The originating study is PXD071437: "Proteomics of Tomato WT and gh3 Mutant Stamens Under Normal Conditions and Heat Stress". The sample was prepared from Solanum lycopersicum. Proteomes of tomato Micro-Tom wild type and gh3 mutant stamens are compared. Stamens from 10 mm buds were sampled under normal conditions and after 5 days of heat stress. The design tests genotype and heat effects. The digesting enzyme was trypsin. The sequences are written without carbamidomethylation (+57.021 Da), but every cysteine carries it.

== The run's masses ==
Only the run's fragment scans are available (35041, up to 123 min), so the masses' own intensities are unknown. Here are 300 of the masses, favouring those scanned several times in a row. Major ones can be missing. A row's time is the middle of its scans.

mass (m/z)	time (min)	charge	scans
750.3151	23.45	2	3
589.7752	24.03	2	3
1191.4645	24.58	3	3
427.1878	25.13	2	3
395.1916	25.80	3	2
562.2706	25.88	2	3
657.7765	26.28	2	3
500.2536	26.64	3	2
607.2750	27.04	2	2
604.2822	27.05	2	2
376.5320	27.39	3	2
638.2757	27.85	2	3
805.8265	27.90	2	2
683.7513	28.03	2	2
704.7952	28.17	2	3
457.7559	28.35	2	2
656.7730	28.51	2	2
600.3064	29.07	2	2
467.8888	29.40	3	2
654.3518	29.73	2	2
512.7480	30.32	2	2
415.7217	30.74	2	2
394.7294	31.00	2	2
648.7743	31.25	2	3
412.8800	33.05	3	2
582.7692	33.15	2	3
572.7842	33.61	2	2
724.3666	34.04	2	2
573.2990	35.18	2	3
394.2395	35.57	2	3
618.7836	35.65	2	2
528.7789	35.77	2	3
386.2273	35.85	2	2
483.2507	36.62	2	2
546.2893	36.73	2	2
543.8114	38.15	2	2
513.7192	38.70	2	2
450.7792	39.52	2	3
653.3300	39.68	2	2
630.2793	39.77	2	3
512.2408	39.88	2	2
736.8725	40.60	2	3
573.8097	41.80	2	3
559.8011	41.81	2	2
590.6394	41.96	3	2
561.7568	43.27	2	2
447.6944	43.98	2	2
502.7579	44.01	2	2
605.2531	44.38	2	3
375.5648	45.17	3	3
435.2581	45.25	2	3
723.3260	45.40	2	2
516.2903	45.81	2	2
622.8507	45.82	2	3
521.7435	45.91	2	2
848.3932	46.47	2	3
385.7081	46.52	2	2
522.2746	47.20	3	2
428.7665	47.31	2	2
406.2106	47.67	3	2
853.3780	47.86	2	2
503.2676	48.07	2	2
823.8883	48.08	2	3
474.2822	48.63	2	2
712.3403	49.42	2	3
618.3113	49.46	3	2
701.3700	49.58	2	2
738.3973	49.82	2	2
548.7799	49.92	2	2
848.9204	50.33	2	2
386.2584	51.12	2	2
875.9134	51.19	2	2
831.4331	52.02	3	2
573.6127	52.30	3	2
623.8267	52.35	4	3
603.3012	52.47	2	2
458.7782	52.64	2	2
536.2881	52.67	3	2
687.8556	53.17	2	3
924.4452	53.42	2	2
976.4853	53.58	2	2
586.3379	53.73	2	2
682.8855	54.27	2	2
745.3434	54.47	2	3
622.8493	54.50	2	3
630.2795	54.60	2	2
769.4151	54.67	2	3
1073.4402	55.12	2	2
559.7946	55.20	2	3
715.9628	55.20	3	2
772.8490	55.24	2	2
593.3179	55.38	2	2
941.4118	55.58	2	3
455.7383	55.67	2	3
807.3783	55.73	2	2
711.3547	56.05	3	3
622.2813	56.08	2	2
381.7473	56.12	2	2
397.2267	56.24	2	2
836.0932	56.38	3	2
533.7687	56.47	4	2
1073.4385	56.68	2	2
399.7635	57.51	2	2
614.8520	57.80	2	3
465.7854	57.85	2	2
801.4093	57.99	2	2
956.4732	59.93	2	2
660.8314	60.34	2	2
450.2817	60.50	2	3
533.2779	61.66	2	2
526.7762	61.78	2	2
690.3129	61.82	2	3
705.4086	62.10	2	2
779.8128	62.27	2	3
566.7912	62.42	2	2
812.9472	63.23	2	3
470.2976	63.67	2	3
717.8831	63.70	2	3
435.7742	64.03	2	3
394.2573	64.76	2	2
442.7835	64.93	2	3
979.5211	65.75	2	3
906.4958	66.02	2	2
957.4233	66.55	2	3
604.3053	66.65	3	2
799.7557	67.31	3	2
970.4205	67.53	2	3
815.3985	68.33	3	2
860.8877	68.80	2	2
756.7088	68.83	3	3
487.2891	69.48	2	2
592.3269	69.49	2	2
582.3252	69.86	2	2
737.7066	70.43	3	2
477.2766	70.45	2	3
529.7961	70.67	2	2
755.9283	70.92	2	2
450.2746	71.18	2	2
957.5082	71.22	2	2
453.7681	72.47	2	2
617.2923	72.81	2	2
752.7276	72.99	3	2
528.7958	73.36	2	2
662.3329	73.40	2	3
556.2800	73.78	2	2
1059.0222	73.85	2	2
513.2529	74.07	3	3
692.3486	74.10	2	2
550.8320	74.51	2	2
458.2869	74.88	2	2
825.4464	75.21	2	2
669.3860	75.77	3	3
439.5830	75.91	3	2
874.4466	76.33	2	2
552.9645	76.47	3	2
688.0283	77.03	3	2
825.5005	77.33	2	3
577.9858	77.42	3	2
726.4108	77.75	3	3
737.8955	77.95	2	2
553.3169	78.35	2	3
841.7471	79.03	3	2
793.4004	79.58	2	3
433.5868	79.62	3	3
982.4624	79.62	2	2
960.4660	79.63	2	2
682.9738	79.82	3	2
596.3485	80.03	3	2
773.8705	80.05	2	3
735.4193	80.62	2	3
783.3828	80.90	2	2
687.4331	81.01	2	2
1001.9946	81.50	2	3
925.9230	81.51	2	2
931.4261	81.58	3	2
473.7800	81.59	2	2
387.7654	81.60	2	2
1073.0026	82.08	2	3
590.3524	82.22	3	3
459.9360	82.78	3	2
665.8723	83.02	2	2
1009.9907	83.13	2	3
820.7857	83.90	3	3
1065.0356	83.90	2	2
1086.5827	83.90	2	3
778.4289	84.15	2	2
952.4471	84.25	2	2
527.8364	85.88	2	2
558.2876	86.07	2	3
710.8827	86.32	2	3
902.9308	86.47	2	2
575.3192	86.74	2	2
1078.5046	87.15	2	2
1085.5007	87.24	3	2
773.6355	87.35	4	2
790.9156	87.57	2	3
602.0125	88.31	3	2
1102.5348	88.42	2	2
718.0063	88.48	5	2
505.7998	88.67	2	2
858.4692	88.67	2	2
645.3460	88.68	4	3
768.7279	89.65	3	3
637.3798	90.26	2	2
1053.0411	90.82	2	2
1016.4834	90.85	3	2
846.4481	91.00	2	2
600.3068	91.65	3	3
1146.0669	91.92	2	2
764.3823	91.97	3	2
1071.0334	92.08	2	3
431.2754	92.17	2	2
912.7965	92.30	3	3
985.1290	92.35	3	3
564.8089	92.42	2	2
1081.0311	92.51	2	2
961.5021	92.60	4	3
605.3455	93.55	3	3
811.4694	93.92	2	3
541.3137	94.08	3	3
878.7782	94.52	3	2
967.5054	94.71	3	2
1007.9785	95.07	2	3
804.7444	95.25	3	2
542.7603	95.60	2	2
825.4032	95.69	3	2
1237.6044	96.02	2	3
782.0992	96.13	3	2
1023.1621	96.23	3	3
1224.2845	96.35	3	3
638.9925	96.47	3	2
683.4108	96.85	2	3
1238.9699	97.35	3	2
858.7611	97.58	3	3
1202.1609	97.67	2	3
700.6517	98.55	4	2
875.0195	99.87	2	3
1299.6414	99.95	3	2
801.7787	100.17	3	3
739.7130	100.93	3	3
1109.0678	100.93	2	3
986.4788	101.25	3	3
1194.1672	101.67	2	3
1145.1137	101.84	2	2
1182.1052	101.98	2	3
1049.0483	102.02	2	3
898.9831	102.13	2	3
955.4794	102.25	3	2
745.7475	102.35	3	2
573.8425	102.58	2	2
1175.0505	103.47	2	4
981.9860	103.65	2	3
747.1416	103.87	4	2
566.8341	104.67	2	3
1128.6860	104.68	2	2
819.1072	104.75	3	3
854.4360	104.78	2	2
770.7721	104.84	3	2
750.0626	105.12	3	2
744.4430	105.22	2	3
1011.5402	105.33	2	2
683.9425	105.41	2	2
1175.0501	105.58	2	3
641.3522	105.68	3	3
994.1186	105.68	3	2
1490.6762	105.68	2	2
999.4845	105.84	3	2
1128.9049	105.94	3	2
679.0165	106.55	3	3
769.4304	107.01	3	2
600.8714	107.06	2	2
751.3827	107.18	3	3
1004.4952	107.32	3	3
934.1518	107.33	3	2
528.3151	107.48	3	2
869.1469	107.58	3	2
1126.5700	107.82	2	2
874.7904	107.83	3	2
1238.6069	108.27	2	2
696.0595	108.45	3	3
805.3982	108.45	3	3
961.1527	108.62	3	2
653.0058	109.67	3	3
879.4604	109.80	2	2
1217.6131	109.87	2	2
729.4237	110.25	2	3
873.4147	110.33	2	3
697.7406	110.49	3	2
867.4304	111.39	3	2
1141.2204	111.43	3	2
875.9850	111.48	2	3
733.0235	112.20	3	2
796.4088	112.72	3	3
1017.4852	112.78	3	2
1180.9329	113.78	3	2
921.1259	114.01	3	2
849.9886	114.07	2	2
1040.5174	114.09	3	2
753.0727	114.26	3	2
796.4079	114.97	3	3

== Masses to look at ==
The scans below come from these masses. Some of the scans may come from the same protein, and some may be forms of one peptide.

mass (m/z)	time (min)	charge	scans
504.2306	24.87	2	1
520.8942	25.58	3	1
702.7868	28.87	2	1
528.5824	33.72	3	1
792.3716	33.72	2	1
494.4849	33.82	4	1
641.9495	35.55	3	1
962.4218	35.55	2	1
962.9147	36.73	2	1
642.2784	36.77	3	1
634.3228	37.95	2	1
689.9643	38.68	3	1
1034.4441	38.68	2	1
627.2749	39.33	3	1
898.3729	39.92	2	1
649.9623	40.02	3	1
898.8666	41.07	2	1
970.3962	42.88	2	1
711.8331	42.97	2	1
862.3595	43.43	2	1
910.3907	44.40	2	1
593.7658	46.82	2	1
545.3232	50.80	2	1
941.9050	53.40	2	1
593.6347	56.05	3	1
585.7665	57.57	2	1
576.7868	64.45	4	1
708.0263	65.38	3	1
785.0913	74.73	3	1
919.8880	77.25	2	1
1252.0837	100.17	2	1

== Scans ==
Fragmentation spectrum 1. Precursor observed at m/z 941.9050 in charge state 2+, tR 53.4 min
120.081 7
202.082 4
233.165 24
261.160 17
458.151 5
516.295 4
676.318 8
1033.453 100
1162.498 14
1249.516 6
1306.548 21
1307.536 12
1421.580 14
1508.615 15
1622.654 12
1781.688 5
What each peak is:
immonium F	120.08
internal NS	202.08
a2+	233.17
b2+	261.16
y5+	516.30
y6+	676.32
y9+	1033.45
y10+	1162.50
y11+	1249.52
y12+	1306.55
y13+	1421.58
y14+	1508.62
y15+	1622.65
Interpretation: IFNSDGSEPEMCGNGIR - 99%
From: diaminopimelate epimerase (A0A3Q7HXP3)

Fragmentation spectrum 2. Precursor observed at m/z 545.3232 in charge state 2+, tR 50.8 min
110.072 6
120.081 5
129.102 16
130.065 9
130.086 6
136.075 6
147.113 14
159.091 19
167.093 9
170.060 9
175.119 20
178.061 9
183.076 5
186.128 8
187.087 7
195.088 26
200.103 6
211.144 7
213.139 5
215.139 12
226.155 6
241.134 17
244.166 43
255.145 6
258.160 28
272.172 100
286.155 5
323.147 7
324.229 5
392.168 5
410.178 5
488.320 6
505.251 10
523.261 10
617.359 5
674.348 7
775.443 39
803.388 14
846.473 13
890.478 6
What each peak is:
immonium H	110.07
y1-H2O+	129.10
y1-NH3+	130.09
y1+	147.11
a2+	167.09
b2+	195.09
y2-H2O+	226.16
y2+	244.17
b3+	323.15
internal IPL	324.23
b4-H2O+	392.17
b4+	410.18
b5-H2O+	505.25
b5+	523.26
Interpretation: GHQSIPLIPK - 99%
From: NADH dehydrogenase [ubiquinone] 1 beta subcomplex subunit 7 (LOC101255084, A0A3Q7FZJ2)

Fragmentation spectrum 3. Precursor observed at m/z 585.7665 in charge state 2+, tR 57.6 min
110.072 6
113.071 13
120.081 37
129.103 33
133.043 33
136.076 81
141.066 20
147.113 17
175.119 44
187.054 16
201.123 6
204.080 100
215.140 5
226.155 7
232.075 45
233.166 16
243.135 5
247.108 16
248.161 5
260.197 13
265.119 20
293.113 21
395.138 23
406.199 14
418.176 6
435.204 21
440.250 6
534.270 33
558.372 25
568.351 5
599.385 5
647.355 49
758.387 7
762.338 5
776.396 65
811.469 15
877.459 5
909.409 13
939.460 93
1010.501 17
What each peak is:
a1+	133.04
immonium Y	136.08
y1+	175.12
a2+	204.08
internal EL-CO	215.14
b2+	232.08
internal EL	243.14
internal YE-CO	265.12
internal YE	293.11
b3+	395.14
internal YEL	406.20
y3-NH3+	418.18
y3+	435.20
y4+	534.27
y5+	647.36
y6-H2O+	758.39
y6+	776.40
y7+	939.46
y8+	1010.50
Interpretation: CAYELVMER - 99%
From: NADH dehydrogenase [ubiquinone] 1 beta subcomplex subunit 7 (LOC101255084, A0A3Q7FZJ2)

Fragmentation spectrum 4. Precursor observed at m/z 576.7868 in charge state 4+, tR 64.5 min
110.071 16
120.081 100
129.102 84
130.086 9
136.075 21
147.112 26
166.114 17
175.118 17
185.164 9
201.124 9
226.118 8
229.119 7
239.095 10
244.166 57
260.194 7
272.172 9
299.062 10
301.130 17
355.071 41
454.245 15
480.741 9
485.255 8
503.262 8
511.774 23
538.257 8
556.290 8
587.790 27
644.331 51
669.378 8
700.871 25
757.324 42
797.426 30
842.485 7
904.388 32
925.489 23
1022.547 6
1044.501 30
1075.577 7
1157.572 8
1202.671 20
What each peak is:
immonium H	110.07
immonium F	120.08
y1-H2O+	129.10
y1-NH3+	130.09
immonium Y	136.08
y1+	147.11
y4-NH3++	229.12
y2+	244.17
b2+	301.13
y8++	480.74
y9++	538.26
y10++	587.79
y11++	644.33
y12++	700.87
b7+	757.32
b8+	904.39
Interpretation: YHGLGNDFILVDNRDTTEPK - 90%
From: diaminopimelate epimerase (A0A3Q7HXP3)

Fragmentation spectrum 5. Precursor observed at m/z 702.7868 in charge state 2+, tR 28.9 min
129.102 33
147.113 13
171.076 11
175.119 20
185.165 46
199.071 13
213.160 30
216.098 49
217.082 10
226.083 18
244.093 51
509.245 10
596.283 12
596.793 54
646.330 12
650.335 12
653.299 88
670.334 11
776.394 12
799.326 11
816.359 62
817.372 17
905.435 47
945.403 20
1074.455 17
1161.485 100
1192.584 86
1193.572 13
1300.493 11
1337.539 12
What each peak is:
y1+	175.12
internal ES-H2O	199.07
a2+	216.10
internal ES	217.08
b2-H2O+	226.08
b2+	244.09
y5+	509.25
y6+	596.28
y7+	653.30
y8-NH3+	799.33
y8+	816.36
y9+	945.40
y10+	1074.46
y11+	1161.49
Interpretation: NESEEYGSGGYGR - 99%
From: Uncharacterized protein (A0A3Q7FB67)

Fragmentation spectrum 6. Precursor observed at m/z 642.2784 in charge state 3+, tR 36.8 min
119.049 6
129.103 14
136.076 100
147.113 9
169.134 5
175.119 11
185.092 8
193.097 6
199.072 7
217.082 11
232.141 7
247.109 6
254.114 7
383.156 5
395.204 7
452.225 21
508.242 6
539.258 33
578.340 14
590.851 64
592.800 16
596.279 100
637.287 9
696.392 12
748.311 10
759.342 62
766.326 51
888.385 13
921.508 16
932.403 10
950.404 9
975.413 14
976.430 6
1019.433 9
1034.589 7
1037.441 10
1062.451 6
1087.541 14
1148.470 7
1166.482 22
What each peak is:
immonium Y	136.08
y1+	175.12
internal PS	185.09
internal SE-H2O	199.07
internal SE	217.08
y2+	232.14
y3+	395.20
y4+	452.23
b4+	508.24
y5+	539.26
y6+	596.28
b5+	637.29
b6-H2O+	748.31
y7+	759.34
b6+	766.33
y8+	888.39
b8-H2O+	932.40
b8+	950.40
y9+	975.41
b9-H2O+	1019.43
b9+	1037.44
y10+	1062.45
b10-H2O+	1148.47
b10+	1166.48
Interpretation: KSEYEEPSSEYGSGYGR - 99%
From: Uncharacterized protein (A0A3Q7FB67)

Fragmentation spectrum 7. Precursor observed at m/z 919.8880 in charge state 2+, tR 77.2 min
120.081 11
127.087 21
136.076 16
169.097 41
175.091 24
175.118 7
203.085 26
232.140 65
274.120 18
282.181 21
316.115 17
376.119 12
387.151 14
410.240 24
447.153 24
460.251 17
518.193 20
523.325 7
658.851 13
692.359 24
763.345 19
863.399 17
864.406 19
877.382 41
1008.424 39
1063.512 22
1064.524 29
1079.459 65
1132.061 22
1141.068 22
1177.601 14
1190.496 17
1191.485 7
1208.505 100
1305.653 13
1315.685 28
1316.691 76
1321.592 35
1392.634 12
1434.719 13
What each peak is:
a2+	175.09
y1+	175.12
b2+	203.09
y2+	232.14
internal EDA	316.12
internal MED	376.12
b4+	447.15
y4+	460.25
b5+	518.19
y7+	763.35
y8+	877.38
y9+	1008.42
y10+	1079.46
y11-H2O+	1190.50
y11-NH3+	1191.49
y11+	1208.51
y12+	1321.59
y13+	1392.63
Interpretation: AMEDAIEAMNGMDLDGR - 99%
From: RRM domain-containing protein (A0A3Q7EQL2)

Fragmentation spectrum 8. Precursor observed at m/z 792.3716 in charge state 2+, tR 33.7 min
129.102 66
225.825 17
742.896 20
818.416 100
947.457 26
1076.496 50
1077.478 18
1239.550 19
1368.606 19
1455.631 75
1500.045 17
What each peak is:
y7+	818.42
y8+	947.46
y9+	1076.50
y10+	1239.55
y11+	1368.61
y12+	1455.63
Interpretation: KSEYEEPTPQYGR - 99%
From: Uncharacterized protein (A0A3Q7FB67)

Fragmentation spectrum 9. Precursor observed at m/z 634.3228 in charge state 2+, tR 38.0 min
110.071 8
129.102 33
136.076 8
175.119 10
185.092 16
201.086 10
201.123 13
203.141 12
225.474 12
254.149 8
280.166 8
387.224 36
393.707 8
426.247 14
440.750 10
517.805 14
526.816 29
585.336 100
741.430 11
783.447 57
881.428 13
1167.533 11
What each peak is: nothing assigned
Interpretation: no confident match

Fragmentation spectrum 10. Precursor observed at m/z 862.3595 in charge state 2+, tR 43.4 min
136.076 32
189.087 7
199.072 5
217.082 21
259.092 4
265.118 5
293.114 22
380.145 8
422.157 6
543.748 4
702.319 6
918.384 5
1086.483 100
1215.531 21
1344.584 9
What each peak is:
immonium Y	136.08
a2+	189.09
b2-H2O+	199.07
b2+	217.08
internal EE	259.09
internal EY-CO	265.12
internal EY	293.11
b3+	380.15
internal EYE	422.16
y10++	543.75
y6+	702.32
y8+	918.38
y10+	1086.48
y11+	1215.53
y12+	1344.58
Interpretation: SEYEEPASEYGSGYR - 90%
From: Uncharacterized protein (A0A3Q7FB67)

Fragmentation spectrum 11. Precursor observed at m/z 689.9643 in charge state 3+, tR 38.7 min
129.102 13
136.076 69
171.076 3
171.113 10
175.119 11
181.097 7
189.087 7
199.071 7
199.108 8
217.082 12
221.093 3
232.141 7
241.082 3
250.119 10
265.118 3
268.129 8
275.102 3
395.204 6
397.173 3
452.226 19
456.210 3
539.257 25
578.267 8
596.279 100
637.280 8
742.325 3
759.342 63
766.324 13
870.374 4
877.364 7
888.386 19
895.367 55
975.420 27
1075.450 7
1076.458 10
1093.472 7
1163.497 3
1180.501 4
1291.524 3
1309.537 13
What each peak is:
immonium Y	136.08
internal TS-H2O	171.08
y1+	175.12
internal TS	189.09
internal SE-H2O	199.07
b2-NH3+	199.11
internal SE	217.08
internal YG	221.09
y2+	232.14
y3+	395.20
y4+	452.23
y5+	539.26
y6-H2O+	578.27
y6+	596.28
b5+	637.28
y7+	759.34
b6+	766.32
y8-H2O+	870.37
b7-H2O+	877.36
y8+	888.39
b7+	895.37
y9+	975.42
b9-H2O+	1075.45
y10+	1076.46
b9+	1093.47
b10+	1180.50
b11-H2O+	1291.52
b11+	1309.54
Interpretation: KSEYEEEPTSEYGSGYGR - 99%
From: Uncharacterized protein (A0A3Q7FB67)

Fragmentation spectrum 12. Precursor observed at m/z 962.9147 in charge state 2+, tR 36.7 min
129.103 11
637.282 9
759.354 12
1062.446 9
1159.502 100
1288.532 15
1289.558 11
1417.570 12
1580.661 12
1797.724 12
The same neutral mass as scan 6, at another charge and at about the same time. Recurring here: scan 6's b5+, y7+ and y10+.
What each peak is:
b5+	637.28
y7+	759.35
y10+	1062.45
y11+	1159.50
y12+	1288.53
y13+	1417.57
y14+	1580.66
Interpretation: KSEYEEPSSEYGSGYGR - 90%
From: Uncharacterized protein (A0A3Q7FB67)

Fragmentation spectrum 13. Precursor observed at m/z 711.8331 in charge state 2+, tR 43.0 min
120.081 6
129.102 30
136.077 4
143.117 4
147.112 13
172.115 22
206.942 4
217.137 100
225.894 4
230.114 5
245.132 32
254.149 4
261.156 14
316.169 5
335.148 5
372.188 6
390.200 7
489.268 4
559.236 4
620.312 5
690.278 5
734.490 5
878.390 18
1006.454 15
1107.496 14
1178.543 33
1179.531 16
What each peak is:
y1-H2O+	129.10
y1+	147.11
a2+	217.14
internal TQ	230.11
b2+	245.13
y2+	261.16
b3+	316.17
y3-H2O+	372.19
y3+	390.20
y4+	489.27
y5+	620.31
y7+	878.39
y8+	1006.45
y9+	1107.50
y10+	1178.54
Interpretation: MIATQEEMVENK - 99%
From: NADH dehydrogenase [ubiquinone] 1 beta subcomplex subunit 7 (LOC101255084, A0A3Q7FZJ2)

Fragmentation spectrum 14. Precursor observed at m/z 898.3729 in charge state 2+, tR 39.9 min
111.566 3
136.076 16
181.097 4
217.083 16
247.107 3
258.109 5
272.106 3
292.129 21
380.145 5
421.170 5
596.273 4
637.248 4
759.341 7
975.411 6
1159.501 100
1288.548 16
What each peak is:
immonium Y	136.08
b2+	217.08
internal QE	258.11
internal YQ	292.13
b3+	380.15
internal EYQ	421.17
y6+	596.27
b5+	637.25
y7+	759.34
y9+	975.41
y11+	1159.50
y12+	1288.55
Interpretation: SEYQEPSSEYGSGYGR - 90%
From: Uncharacterized protein (A0A3Q7FB67)

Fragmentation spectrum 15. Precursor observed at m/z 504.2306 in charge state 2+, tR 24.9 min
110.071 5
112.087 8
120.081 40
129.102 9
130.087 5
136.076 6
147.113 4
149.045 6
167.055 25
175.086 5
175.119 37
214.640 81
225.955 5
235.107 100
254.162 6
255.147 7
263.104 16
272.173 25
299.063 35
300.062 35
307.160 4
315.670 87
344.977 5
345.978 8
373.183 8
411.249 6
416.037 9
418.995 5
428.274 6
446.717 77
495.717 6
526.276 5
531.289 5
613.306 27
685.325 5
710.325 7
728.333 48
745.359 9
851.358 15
What each peak is:
immonium R-NH3	112.09
immonium F	120.08
y1+	175.12
a2+	235.11
y2-H2O+	254.16
y2-NH3+	255.15
b2+	263.10
y2+	272.17
y5++	315.67
y6++	373.18
y3-NH3+	411.25
y3+	428.27
y7++	446.72
precursor-NH3++	495.72
y4-NH3+	526.28
y5-NH3+	613.31
y6-NH3+	728.33
y6+	745.36
Interpretation: DFDSDRPR - 99%
From: RRM domain-containing protein (A0A3Q7EQL2)

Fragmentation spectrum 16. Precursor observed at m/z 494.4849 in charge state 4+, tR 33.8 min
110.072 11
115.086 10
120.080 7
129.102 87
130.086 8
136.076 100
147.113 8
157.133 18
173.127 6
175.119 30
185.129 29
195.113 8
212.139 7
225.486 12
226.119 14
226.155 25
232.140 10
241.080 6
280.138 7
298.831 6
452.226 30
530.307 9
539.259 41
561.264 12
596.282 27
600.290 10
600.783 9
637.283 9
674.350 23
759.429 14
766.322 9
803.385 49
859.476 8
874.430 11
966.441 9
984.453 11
What each peak is:
immonium Y	136.08
y1+	175.12
internal PQ	226.12
internal PK	226.16
y2+	232.14
y4+	452.23
y5+	539.26
y6+	596.28
b10-NH3++	600.29
b5+	637.28
b6+	766.32
y9-H2O+	966.44
y9+	984.45
Interpretation: KSEYEEPKPQYGSGYGR - 99%
From: Uncharacterized protein (A0A3Q7FB67)

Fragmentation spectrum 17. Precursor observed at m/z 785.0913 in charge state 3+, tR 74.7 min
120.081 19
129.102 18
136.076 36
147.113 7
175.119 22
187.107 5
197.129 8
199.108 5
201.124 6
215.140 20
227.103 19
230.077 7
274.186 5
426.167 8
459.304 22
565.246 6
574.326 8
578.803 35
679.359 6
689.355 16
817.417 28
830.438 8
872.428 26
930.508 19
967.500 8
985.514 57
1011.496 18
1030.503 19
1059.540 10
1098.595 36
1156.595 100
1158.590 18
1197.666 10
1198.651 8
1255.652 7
What each peak is:
immonium F	120.08
y1+	175.12
internal VP	197.13
internal PE-CO	199.11
internal TI	215.14
internal PE	227.10
y2+	274.19
y4+	459.30
y5+	574.33
y10++	578.80
y6+	689.36
y7+	817.42
b9+	872.43
y8+	930.51
b10-H2O+	967.50
b10+	985.51
y9+	1059.54
b11+	1098.60
y10+	1156.60
b12+	1197.67
y11+	1255.65
Interpretation: SFTIHTGAGLIVPEIQDDGKVR - 99%
From: diaminopimelate epimerase (A0A3Q7HXP3)

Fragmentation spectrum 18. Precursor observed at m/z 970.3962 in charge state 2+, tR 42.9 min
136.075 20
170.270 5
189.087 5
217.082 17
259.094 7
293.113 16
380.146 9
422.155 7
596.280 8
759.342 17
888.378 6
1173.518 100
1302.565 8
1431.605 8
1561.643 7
Compared with scan 11, the neutral mass is about 128.09 Da lighter. The peaks in common include that scan's y6+, y7+ and y8+.
What each peak is:
immonium Y	136.08
a2+	189.09
b2+	217.08
internal EE	259.09
internal EY	293.11
b3+	380.15
internal EYE	422.16
y6+	596.28
y7+	759.34
y8+	888.38
y11+	1173.52
y12+	1302.57
y13+	1431.61
Interpretation: SEYEEEPTSEYGSGYGR - 99%
From: Uncharacterized protein (A0A3Q7FB67)

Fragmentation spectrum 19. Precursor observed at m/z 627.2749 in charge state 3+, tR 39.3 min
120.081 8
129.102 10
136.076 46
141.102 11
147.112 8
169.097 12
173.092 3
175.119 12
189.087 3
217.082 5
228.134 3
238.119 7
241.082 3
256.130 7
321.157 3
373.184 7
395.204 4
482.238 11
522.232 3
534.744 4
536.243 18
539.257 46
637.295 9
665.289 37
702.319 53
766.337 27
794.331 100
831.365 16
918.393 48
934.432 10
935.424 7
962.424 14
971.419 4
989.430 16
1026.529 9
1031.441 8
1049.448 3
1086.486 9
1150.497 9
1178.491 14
Compared with scan 10, the neutral mass is about 156.10 Da heavier. Shared peaks include scan 10's y6+, y8+ and y10+. Moved by the same mass: scan 10's b2+ to 373.18 (b3+ here), b3+ to 536.24 (b4+ here).
What each peak is:
immonium Y	136.08
internal PA-CO	141.10
internal PA	169.10
y1+	175.12
internal SE-CO	189.09
internal SE	217.08
internal PAS-H2O	238.12
internal PAS	256.13
y2-NH3+	321.16
b3+	373.18
y3+	395.20
y4+	482.24
y5-NH3+	522.23
y10-H2O++	534.74
b4+	536.24
y5+	539.26
a5+	637.30
b5+	665.29
y6+	702.32
a6+	766.34
b6+	794.33
y7+	831.37
y8+	918.39
a8+	934.43
b8+	962.42
y9-H2O+	971.42
y9+	989.43
b9-H2O+	1031.44
b9+	1049.45
y10+	1086.49
a10+	1150.50
b10+	1178.49
Interpretation: RSEYEEPASEYGSGYR - 99%
From: Uncharacterized protein (A0A3Q7FB67)

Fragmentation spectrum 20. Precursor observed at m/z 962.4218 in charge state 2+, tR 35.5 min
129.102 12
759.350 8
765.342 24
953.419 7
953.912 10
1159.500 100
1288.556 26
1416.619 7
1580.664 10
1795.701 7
Compared with scan 14, this peptide measures about 128.10 Da heavier. The peaks in common include scan 14's y7+, y11+ and y12+. Shifted by that mass: that scan's b5+ to 765.34 (b6+ here).
What each peak is:
y7+	759.35
b6+	765.34
precursor-H2O++	953.42
precursor-NH3++	953.91
y11+	1159.50
y12+	1288.56
y13+	1416.62
Interpretation: KSEYQEPSSEYGSGYGR - 90%
From: Uncharacterized protein (A0A3Q7FB67)

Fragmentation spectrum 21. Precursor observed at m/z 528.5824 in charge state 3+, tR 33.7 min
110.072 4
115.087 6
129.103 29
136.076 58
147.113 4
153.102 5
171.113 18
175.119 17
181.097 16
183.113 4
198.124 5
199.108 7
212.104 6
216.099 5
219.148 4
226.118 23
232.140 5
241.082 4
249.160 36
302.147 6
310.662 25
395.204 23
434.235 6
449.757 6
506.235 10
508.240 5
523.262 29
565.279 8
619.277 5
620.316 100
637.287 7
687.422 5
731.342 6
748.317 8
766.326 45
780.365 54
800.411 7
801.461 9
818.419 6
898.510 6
What each peak is:
immonium Y	136.08
y1+	175.12
b2-H2O+	198.12
b2-NH3+	199.11
internal PQ	226.12
y2+	232.14
y5-NH3++	302.15
y5++	310.66
y3+	395.20
y4-NH3+	506.24
b4+	508.24
y4+	523.26
b5-H2O+	619.28
y5+	620.32
b5+	637.29
b6-H2O+	748.32
b6+	766.33
y7-H2O+	800.41
y7+	818.42
Interpretation: KSEYEEPTPQYGR - 99%
From: Uncharacterized protein (A0A3Q7FB67)

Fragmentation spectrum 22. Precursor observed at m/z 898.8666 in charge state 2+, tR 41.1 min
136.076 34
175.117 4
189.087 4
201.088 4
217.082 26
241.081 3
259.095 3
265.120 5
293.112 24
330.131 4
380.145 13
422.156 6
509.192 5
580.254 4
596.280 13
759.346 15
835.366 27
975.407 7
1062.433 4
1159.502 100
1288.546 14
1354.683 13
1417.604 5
Compared with scan 6, the neutral mass is about 128.09 Da lighter. Shared peaks include that scan's y1+, y6+, y7+, y9+ and y10+. Shifted by that mass: that scan's b4+ to 380.15 (b3+ here), b5+ to 509.19 (b4+ here).
What each peak is:
immonium Y	136.08
y1+	175.12
a2+	189.09
b2+	217.08
internal EE-H2O	241.08
internal EE	259.10
internal EY-CO	265.12
internal EY	293.11
b3+	380.15
internal EYE	422.16
b4+	509.19
y11++	580.25
y6+	596.28
y7+	759.35
y9+	975.41
y10+	1062.43
y11+	1159.50
y12+	1288.55
y13+	1417.60
Interpretation: SEYEEPSSEYGSGYGR - 99%
From: Uncharacterized protein (A0A3Q7FB67)

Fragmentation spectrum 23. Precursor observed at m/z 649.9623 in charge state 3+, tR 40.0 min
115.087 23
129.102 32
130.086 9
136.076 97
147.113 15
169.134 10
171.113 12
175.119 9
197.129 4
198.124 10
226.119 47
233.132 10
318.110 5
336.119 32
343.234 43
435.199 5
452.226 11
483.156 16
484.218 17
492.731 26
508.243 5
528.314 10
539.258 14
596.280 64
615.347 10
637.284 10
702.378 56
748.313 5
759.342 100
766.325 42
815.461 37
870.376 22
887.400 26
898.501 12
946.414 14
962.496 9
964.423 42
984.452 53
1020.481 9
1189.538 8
What each peak is:
immonium Y	136.08
y1+	175.12
b2-H2O+	198.12
internal PQ	226.12
y4-NH3+	435.20
y4+	452.23
y9-NH3++	484.22
y9++	492.73
b4+	508.24
y5+	539.26
y6+	596.28
b5+	637.28
b6-H2O+	748.31
y7+	759.34
b6+	766.33
y8-NH3+	870.38
y8+	887.40
b8-H2O+	946.41
b8+	964.42
y9+	984.45
b10+	1189.54
Interpretation: KSEYEEPTPQYGSGYGR - 99%
From: Uncharacterized protein (A0A3Q7FB67)
Probable co-eluting peptide: DGYM(+15.99)ISSGQPVK (2+, m/z 649.31): y1+ 147.11, b3+ 336.12, y3+ 343.23, b4+ 483.16, y5+ 528.31, y6+ 615.35, y7+ 702.38, y8+ 815.46, y9+ 962.50

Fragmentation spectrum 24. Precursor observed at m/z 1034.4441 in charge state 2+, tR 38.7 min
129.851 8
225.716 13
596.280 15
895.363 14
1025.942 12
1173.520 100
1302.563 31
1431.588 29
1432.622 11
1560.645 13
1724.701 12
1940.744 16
Against scan 18, the neutral mass is about 128.10 Da heavier. Shared peaks include scan 18's y6+, y11+ and y12+.
What each peak is:
y6+	596.28
b7+	895.36
y11+	1173.52
y12+	1302.56
y14+	1560.65
Interpretation: KSEYEEEPTSEYGSGYGR - 90%
From: Uncharacterized protein (A0A3Q7FB67)

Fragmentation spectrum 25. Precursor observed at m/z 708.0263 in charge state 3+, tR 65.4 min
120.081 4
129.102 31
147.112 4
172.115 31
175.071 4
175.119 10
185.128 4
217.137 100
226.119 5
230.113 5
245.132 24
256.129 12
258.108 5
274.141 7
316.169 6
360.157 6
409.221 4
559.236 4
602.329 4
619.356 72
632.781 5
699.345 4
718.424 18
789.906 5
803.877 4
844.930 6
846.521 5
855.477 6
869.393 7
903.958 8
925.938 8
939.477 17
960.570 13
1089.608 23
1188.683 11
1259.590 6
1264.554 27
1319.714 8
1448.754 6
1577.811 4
Against scan 13, this peptide measures about 699.41 Da heavier. Shared peaks include that scan's b2+ and b3+. Shifted by that mass: that scan's y1+ to 846.52 (y7+ here), y2+ to 960.57 (y8+ here), y3+ to 1089.61 (y9+ here), y4+ to 1188.68 (y10+ here), y5+ to 1319.71 (y11+ here).
What each peak is:
y1+	175.12
internal IA	185.13
a2+	217.14
internal TQ	230.11
b2+	245.13
internal QE	258.11
b3+	316.17
internal EMV	360.16
y3+	409.22
y5-NH3+	602.33
y5+	619.36
y6+	718.42
y7+	846.52
y15++	903.96
y16++	939.48
y8+	960.57
y9+	1089.61
y10+	1188.68
y11+	1319.71
y12+	1448.75
y13+	1577.81
Interpretation: MIATQEEMVENKVPLAYR - 99%
From: NADH dehydrogenase [ubiquinone] 1 beta subcomplex subunit 7 (LOC101255084, A0A3Q7FZJ2)

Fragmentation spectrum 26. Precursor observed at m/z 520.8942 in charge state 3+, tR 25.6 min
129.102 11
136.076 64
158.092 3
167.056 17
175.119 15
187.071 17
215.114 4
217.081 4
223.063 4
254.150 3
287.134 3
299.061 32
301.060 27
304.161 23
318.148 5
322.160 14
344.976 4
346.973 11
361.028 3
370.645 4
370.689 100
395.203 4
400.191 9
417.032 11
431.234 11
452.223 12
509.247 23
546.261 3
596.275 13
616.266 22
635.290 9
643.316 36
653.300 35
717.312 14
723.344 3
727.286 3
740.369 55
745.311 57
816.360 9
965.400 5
Relative to scan 5, this peptide measures about 156.10 Da heavier. Recurring here: that scan's y1+, y5+, y6+, y7+ and y8+. Moved by the same mass: scan 5's b2+ to 400.19 (b3+ here).
What each peak is:
immonium Y	136.08
y1-NH3+	158.09
y1+	175.12
y2-NH3+	215.11
internal ES	217.08
y7-H2O++	318.15
y3+	395.20
b3+	400.19
y4+	452.22
y5+	509.25
y6+	596.28
b5+	616.27
y7-H2O+	635.29
y7+	653.30
a6+	717.31
b6+	745.31
y8+	816.36
b8+	965.40
Interpretation: RNESEEYGSGGYGR - 99%
From: Uncharacterized protein (A0A3Q7FB67)

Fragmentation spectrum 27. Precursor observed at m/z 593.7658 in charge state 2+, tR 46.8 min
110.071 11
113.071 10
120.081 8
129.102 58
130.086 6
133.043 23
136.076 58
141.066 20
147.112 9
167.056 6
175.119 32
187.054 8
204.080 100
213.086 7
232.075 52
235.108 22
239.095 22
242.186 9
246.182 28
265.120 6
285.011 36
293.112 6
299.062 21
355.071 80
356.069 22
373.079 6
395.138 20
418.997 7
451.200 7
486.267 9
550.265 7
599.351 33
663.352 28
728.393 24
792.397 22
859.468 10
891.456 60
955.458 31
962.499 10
Relative to scan 3, the neutral mass is about 16.00 Da heavier. Recurring here: that scan's b2+, b3+ and y1+. Shifted by that mass: that scan's y3+ to 451.20, y4+ to 550.27, y5+ to 663.35, y6+ to 792.40, y7+ to 955.46.
What each peak is:
a1+	133.04
immonium Y	136.08
y1+	175.12
a2+	204.08
b2+	232.08
internal AY	235.11
internal YE-CO	265.12
internal YE	293.11
b3+	395.14
y3+	451.20
y4-CH4SO+	486.27
y4+	550.27
y5-CH4SO+	599.35
y5+	663.35
y6-CH4SO+	728.39
y6+	792.40
y7-CH4SO+	891.46
y7+	955.46
y8-CH4SO+	962.50
Interpretation: CAYELVM(+15.99)ER - 99%
From: NADH dehydrogenase [ubiquinone] 1 beta subcomplex subunit 7 (LOC101255084, A0A3Q7FZJ2)

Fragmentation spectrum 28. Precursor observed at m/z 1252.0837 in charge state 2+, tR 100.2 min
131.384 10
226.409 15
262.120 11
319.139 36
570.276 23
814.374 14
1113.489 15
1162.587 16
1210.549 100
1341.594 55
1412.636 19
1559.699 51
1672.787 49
What each peak is:
b2+	262.12
b3+	319.14
y4+	570.28
b9-NH3+	814.37
y10+	1113.49
b12+	1162.59
y11+	1210.55
y12+	1341.59
y13+	1412.64
y14+	1559.70
y15+	1672.79
Interpretation: NFGIGADGVIFAMPGVNGTDYTMR - 90%
From: diaminopimelate epimerase (A0A3Q7HXP3)

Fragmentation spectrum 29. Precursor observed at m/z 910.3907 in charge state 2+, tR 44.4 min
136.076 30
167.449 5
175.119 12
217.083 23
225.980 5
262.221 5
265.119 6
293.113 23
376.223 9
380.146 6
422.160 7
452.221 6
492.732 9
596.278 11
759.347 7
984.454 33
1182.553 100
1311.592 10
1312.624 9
Against scan 23, the neutral mass is about 128.10 Da lighter. Shared peaks include scan 23's y1+, y4+, y6+, y7+, y9+ and y9++. Moved by the same mass: that scan's b4+ to 380.15 (b3+ here).
What each peak is:
immonium Y	136.08
y1+	175.12
b2+	217.08
internal EY-CO	265.12
internal EY	293.11
b3+	380.15
y4+	452.22
y9++	492.73
y6+	596.28
y7+	759.35
y9+	984.45
y11+	1182.55
y12+	1311.59
Interpretation: SEYEEPTPQYGSGYGR - 99%
From: Uncharacterized protein (A0A3Q7FB67)

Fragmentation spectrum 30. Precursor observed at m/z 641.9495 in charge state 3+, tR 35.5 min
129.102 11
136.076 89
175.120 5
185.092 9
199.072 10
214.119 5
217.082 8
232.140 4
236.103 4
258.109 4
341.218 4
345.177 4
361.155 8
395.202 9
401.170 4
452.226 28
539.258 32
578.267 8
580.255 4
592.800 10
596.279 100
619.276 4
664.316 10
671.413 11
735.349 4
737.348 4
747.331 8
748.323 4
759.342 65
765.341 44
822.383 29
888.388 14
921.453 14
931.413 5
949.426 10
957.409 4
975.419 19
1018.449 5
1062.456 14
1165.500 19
Compared with scan 14, this peptide measures about 128.10 Da heavier. The peaks in common include scan 14's y6+, y7+ and y9+. Shifted by that mass: scan 14's b2+ to 345.18 (b3+ here), b5+ to 765.34 (b6+ here).
What each peak is:
immonium Y	136.08
y1+	175.12
internal PS	185.09
internal SE-H2O	199.07
internal SE	217.08
y2+	232.14
internal QE	258.11
b3+	345.18
y3+	395.20
internal EPSS	401.17
y4+	452.23
y5+	539.26
y6-H2O+	578.27
y11++	580.26
y6+	596.28
b5-NH3+	619.28
a6+	737.35
b6-H2O+	747.33
y7+	759.34
b6+	765.34
y8+	888.39
b8-H2O+	931.41
b8+	949.43
y9-H2O+	957.41
y9+	975.42
b9-H2O+	1018.45
y10+	1062.46
b10+	1165.50
Interpretation: KSEYQEPSSEYGSGYGR - 99%
From: Uncharacterized protein (A0A3Q7FB67)

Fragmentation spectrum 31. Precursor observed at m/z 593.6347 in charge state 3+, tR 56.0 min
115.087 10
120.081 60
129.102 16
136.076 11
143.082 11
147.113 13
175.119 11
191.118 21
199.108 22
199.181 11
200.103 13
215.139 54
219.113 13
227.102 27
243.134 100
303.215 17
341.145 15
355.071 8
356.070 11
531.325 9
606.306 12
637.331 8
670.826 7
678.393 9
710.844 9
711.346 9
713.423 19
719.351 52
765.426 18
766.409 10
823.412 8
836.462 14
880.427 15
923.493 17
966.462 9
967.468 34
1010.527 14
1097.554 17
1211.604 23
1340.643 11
What each peak is:
immonium F	120.08
y1-H2O+	129.10
y1+	147.11
internal PE-CO	199.11
a2+	215.14
internal PE	227.10
b2+	243.13
y2+	303.22
internal PEN	341.15
y4+	531.33
y11++	606.31
y12++	670.83
y5+	678.39
y13-NH3++	710.84
y13-NH3++ isotope	711.35
y13++	719.35
y6+	765.43
y7+	836.46
y8+	923.49
y9+	1010.53
y10+	1097.55
y11+	1211.60
y12+	1340.64
Interpretation: IEVPENSSSASFLDRK - 99%
From: diaminopimelate epimerase (A0A3Q7HXP3)

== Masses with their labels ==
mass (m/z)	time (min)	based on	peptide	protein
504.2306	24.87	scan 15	DFDSDRPR	RRM domain-containing protein (A0A3Q7EQL2)
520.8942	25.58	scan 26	RNESEEYGSGGYGR	Uncharacterized protein (A0A3Q7FB67)
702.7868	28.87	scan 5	NESEEYGSGGYGR	Uncharacterized protein (A0A3Q7FB67)
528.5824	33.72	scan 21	KSEYEEPTPQYGR	Uncharacterized protein (A0A3Q7FB67)
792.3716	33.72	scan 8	KSEYEEPTPQYGR	Uncharacterized protein (A0A3Q7FB67)
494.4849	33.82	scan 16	KSEYEEPKPQYGSGYGR	Uncharacterized protein (A0A3Q7FB67)
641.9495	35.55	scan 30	KSEYQEPSSEYGSGYGR	Uncharacterized protein (A0A3Q7FB67)
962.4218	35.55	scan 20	KSEYQEPSSEYGSGYGR	Uncharacterized protein (A0A3Q7FB67)
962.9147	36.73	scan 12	KSEYEEPSSEYGSGYGR	Uncharacterized protein (A0A3Q7FB67)
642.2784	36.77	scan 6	KSEYEEPSSEYGSGYGR	Uncharacterized protein (A0A3Q7FB67)
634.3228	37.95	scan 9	not assigned	-
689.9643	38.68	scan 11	KSEYEEEPTSEYGSGYGR	Uncharacterized protein (A0A3Q7FB67)
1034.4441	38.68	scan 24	KSEYEEEPTSEYGSGYGR	Uncharacterized protein (A0A3Q7FB67)
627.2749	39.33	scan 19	RSEYEEPASEYGSGYR	Uncharacterized protein (A0A3Q7FB67)
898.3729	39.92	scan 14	SEYQEPSSEYGSGYGR	Uncharacterized protein (A0A3Q7FB67)
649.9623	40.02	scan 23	KSEYEEPTPQYGSGYGR	Uncharacterized protein (A0A3Q7FB67)
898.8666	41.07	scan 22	SEYEEPSSEYGSGYGR	Uncharacterized protein (A0A3Q7FB67)
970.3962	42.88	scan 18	SEYEEEPTSEYGSGYGR	Uncharacterized protein (A0A3Q7FB67)
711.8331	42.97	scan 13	MIATQEEMVENK	NADH dehydrogenase [ubiquinone] 1 beta subcomplex subunit 7 (A0A3Q7FZJ2)
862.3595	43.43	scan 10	SEYEEPASEYGSGYR	Uncharacterized protein (A0A3Q7FB67)
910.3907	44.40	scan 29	SEYEEPTPQYGSGYGR	Uncharacterized protein (A0A3Q7FB67)
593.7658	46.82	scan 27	CAYELVM(+15.99)ER	NADH dehydrogenase [ubiquinone] 1 beta subcomplex subunit 7 (A0A3Q7FZJ2)
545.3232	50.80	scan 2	GHQSIPLIPK	NADH dehydrogenase [ubiquinone] 1 beta subcomplex subunit 7 (A0A3Q7FZJ2)
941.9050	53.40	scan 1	IFNSDGSEPEMCGNGIR	diaminopimelate epimerase (A0A3Q7HXP3)
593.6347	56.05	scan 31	IEVPENSSSASFLDRK	diaminopimelate epimerase (A0A3Q7HXP3)
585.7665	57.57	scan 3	CAYELVMER	NADH dehydrogenase [ubiquinone] 1 beta subcomplex subunit 7 (A0A3Q7FZJ2)
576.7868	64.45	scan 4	YHGLGNDFILVDNRDTTEPK	diaminopimelate epimerase (A0A3Q7HXP3)
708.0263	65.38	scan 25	MIATQEEMVENKVPLAYR	NADH dehydrogenase [ubiquinone] 1 beta subcomplex subunit 7 (A0A3Q7FZJ2)
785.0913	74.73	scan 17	SFTIHTGAGLIVPEIQDDGKVR	diaminopimelate epimerase (A0A3Q7HXP3)
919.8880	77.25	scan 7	AMEDAIEAMNGMDLDGR	RRM domain-containing protein (A0A3Q7EQL2)
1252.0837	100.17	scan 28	NFGIGADGVIFAMPGVNGTDYTMR	diaminopimelate epimerase (A0A3Q7HXP3)

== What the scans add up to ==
- Scans 1, 4, 17, 28 and 31: 5 peptides of diaminopimelate epimerase (A0A3Q7HXP3). These scans cover residues 60-75, 85-104, 117-157 and 174-195 of its 363 residues.
- Scans 2, 3, 13, 25 and 27: 4 peptides of NADH dehydrogenase [ubiquinone] 1 beta subcomplex subunit 7 (LOC101255084, A0A3Q7FZJ2). These scans cover residues 10-27, 61-69 and 87-96 of its 100 residues.
- Scans 5, 6, 8, 10, 11, 12, 14, 16, 18, 19, 20, 21, 22, 23, 24, 26, 29 and 30: 14 peptides of Uncharacterized protein (A0A3Q7FB67). These scans cover residues 132-246 and 265-278 of its 362 residues.
- Scans 7 and 15: 2 peptides of RRM domain-containing protein (A0A3Q7EQL2). These scans cover residues 60-76 and 92-99 of its 223 residues.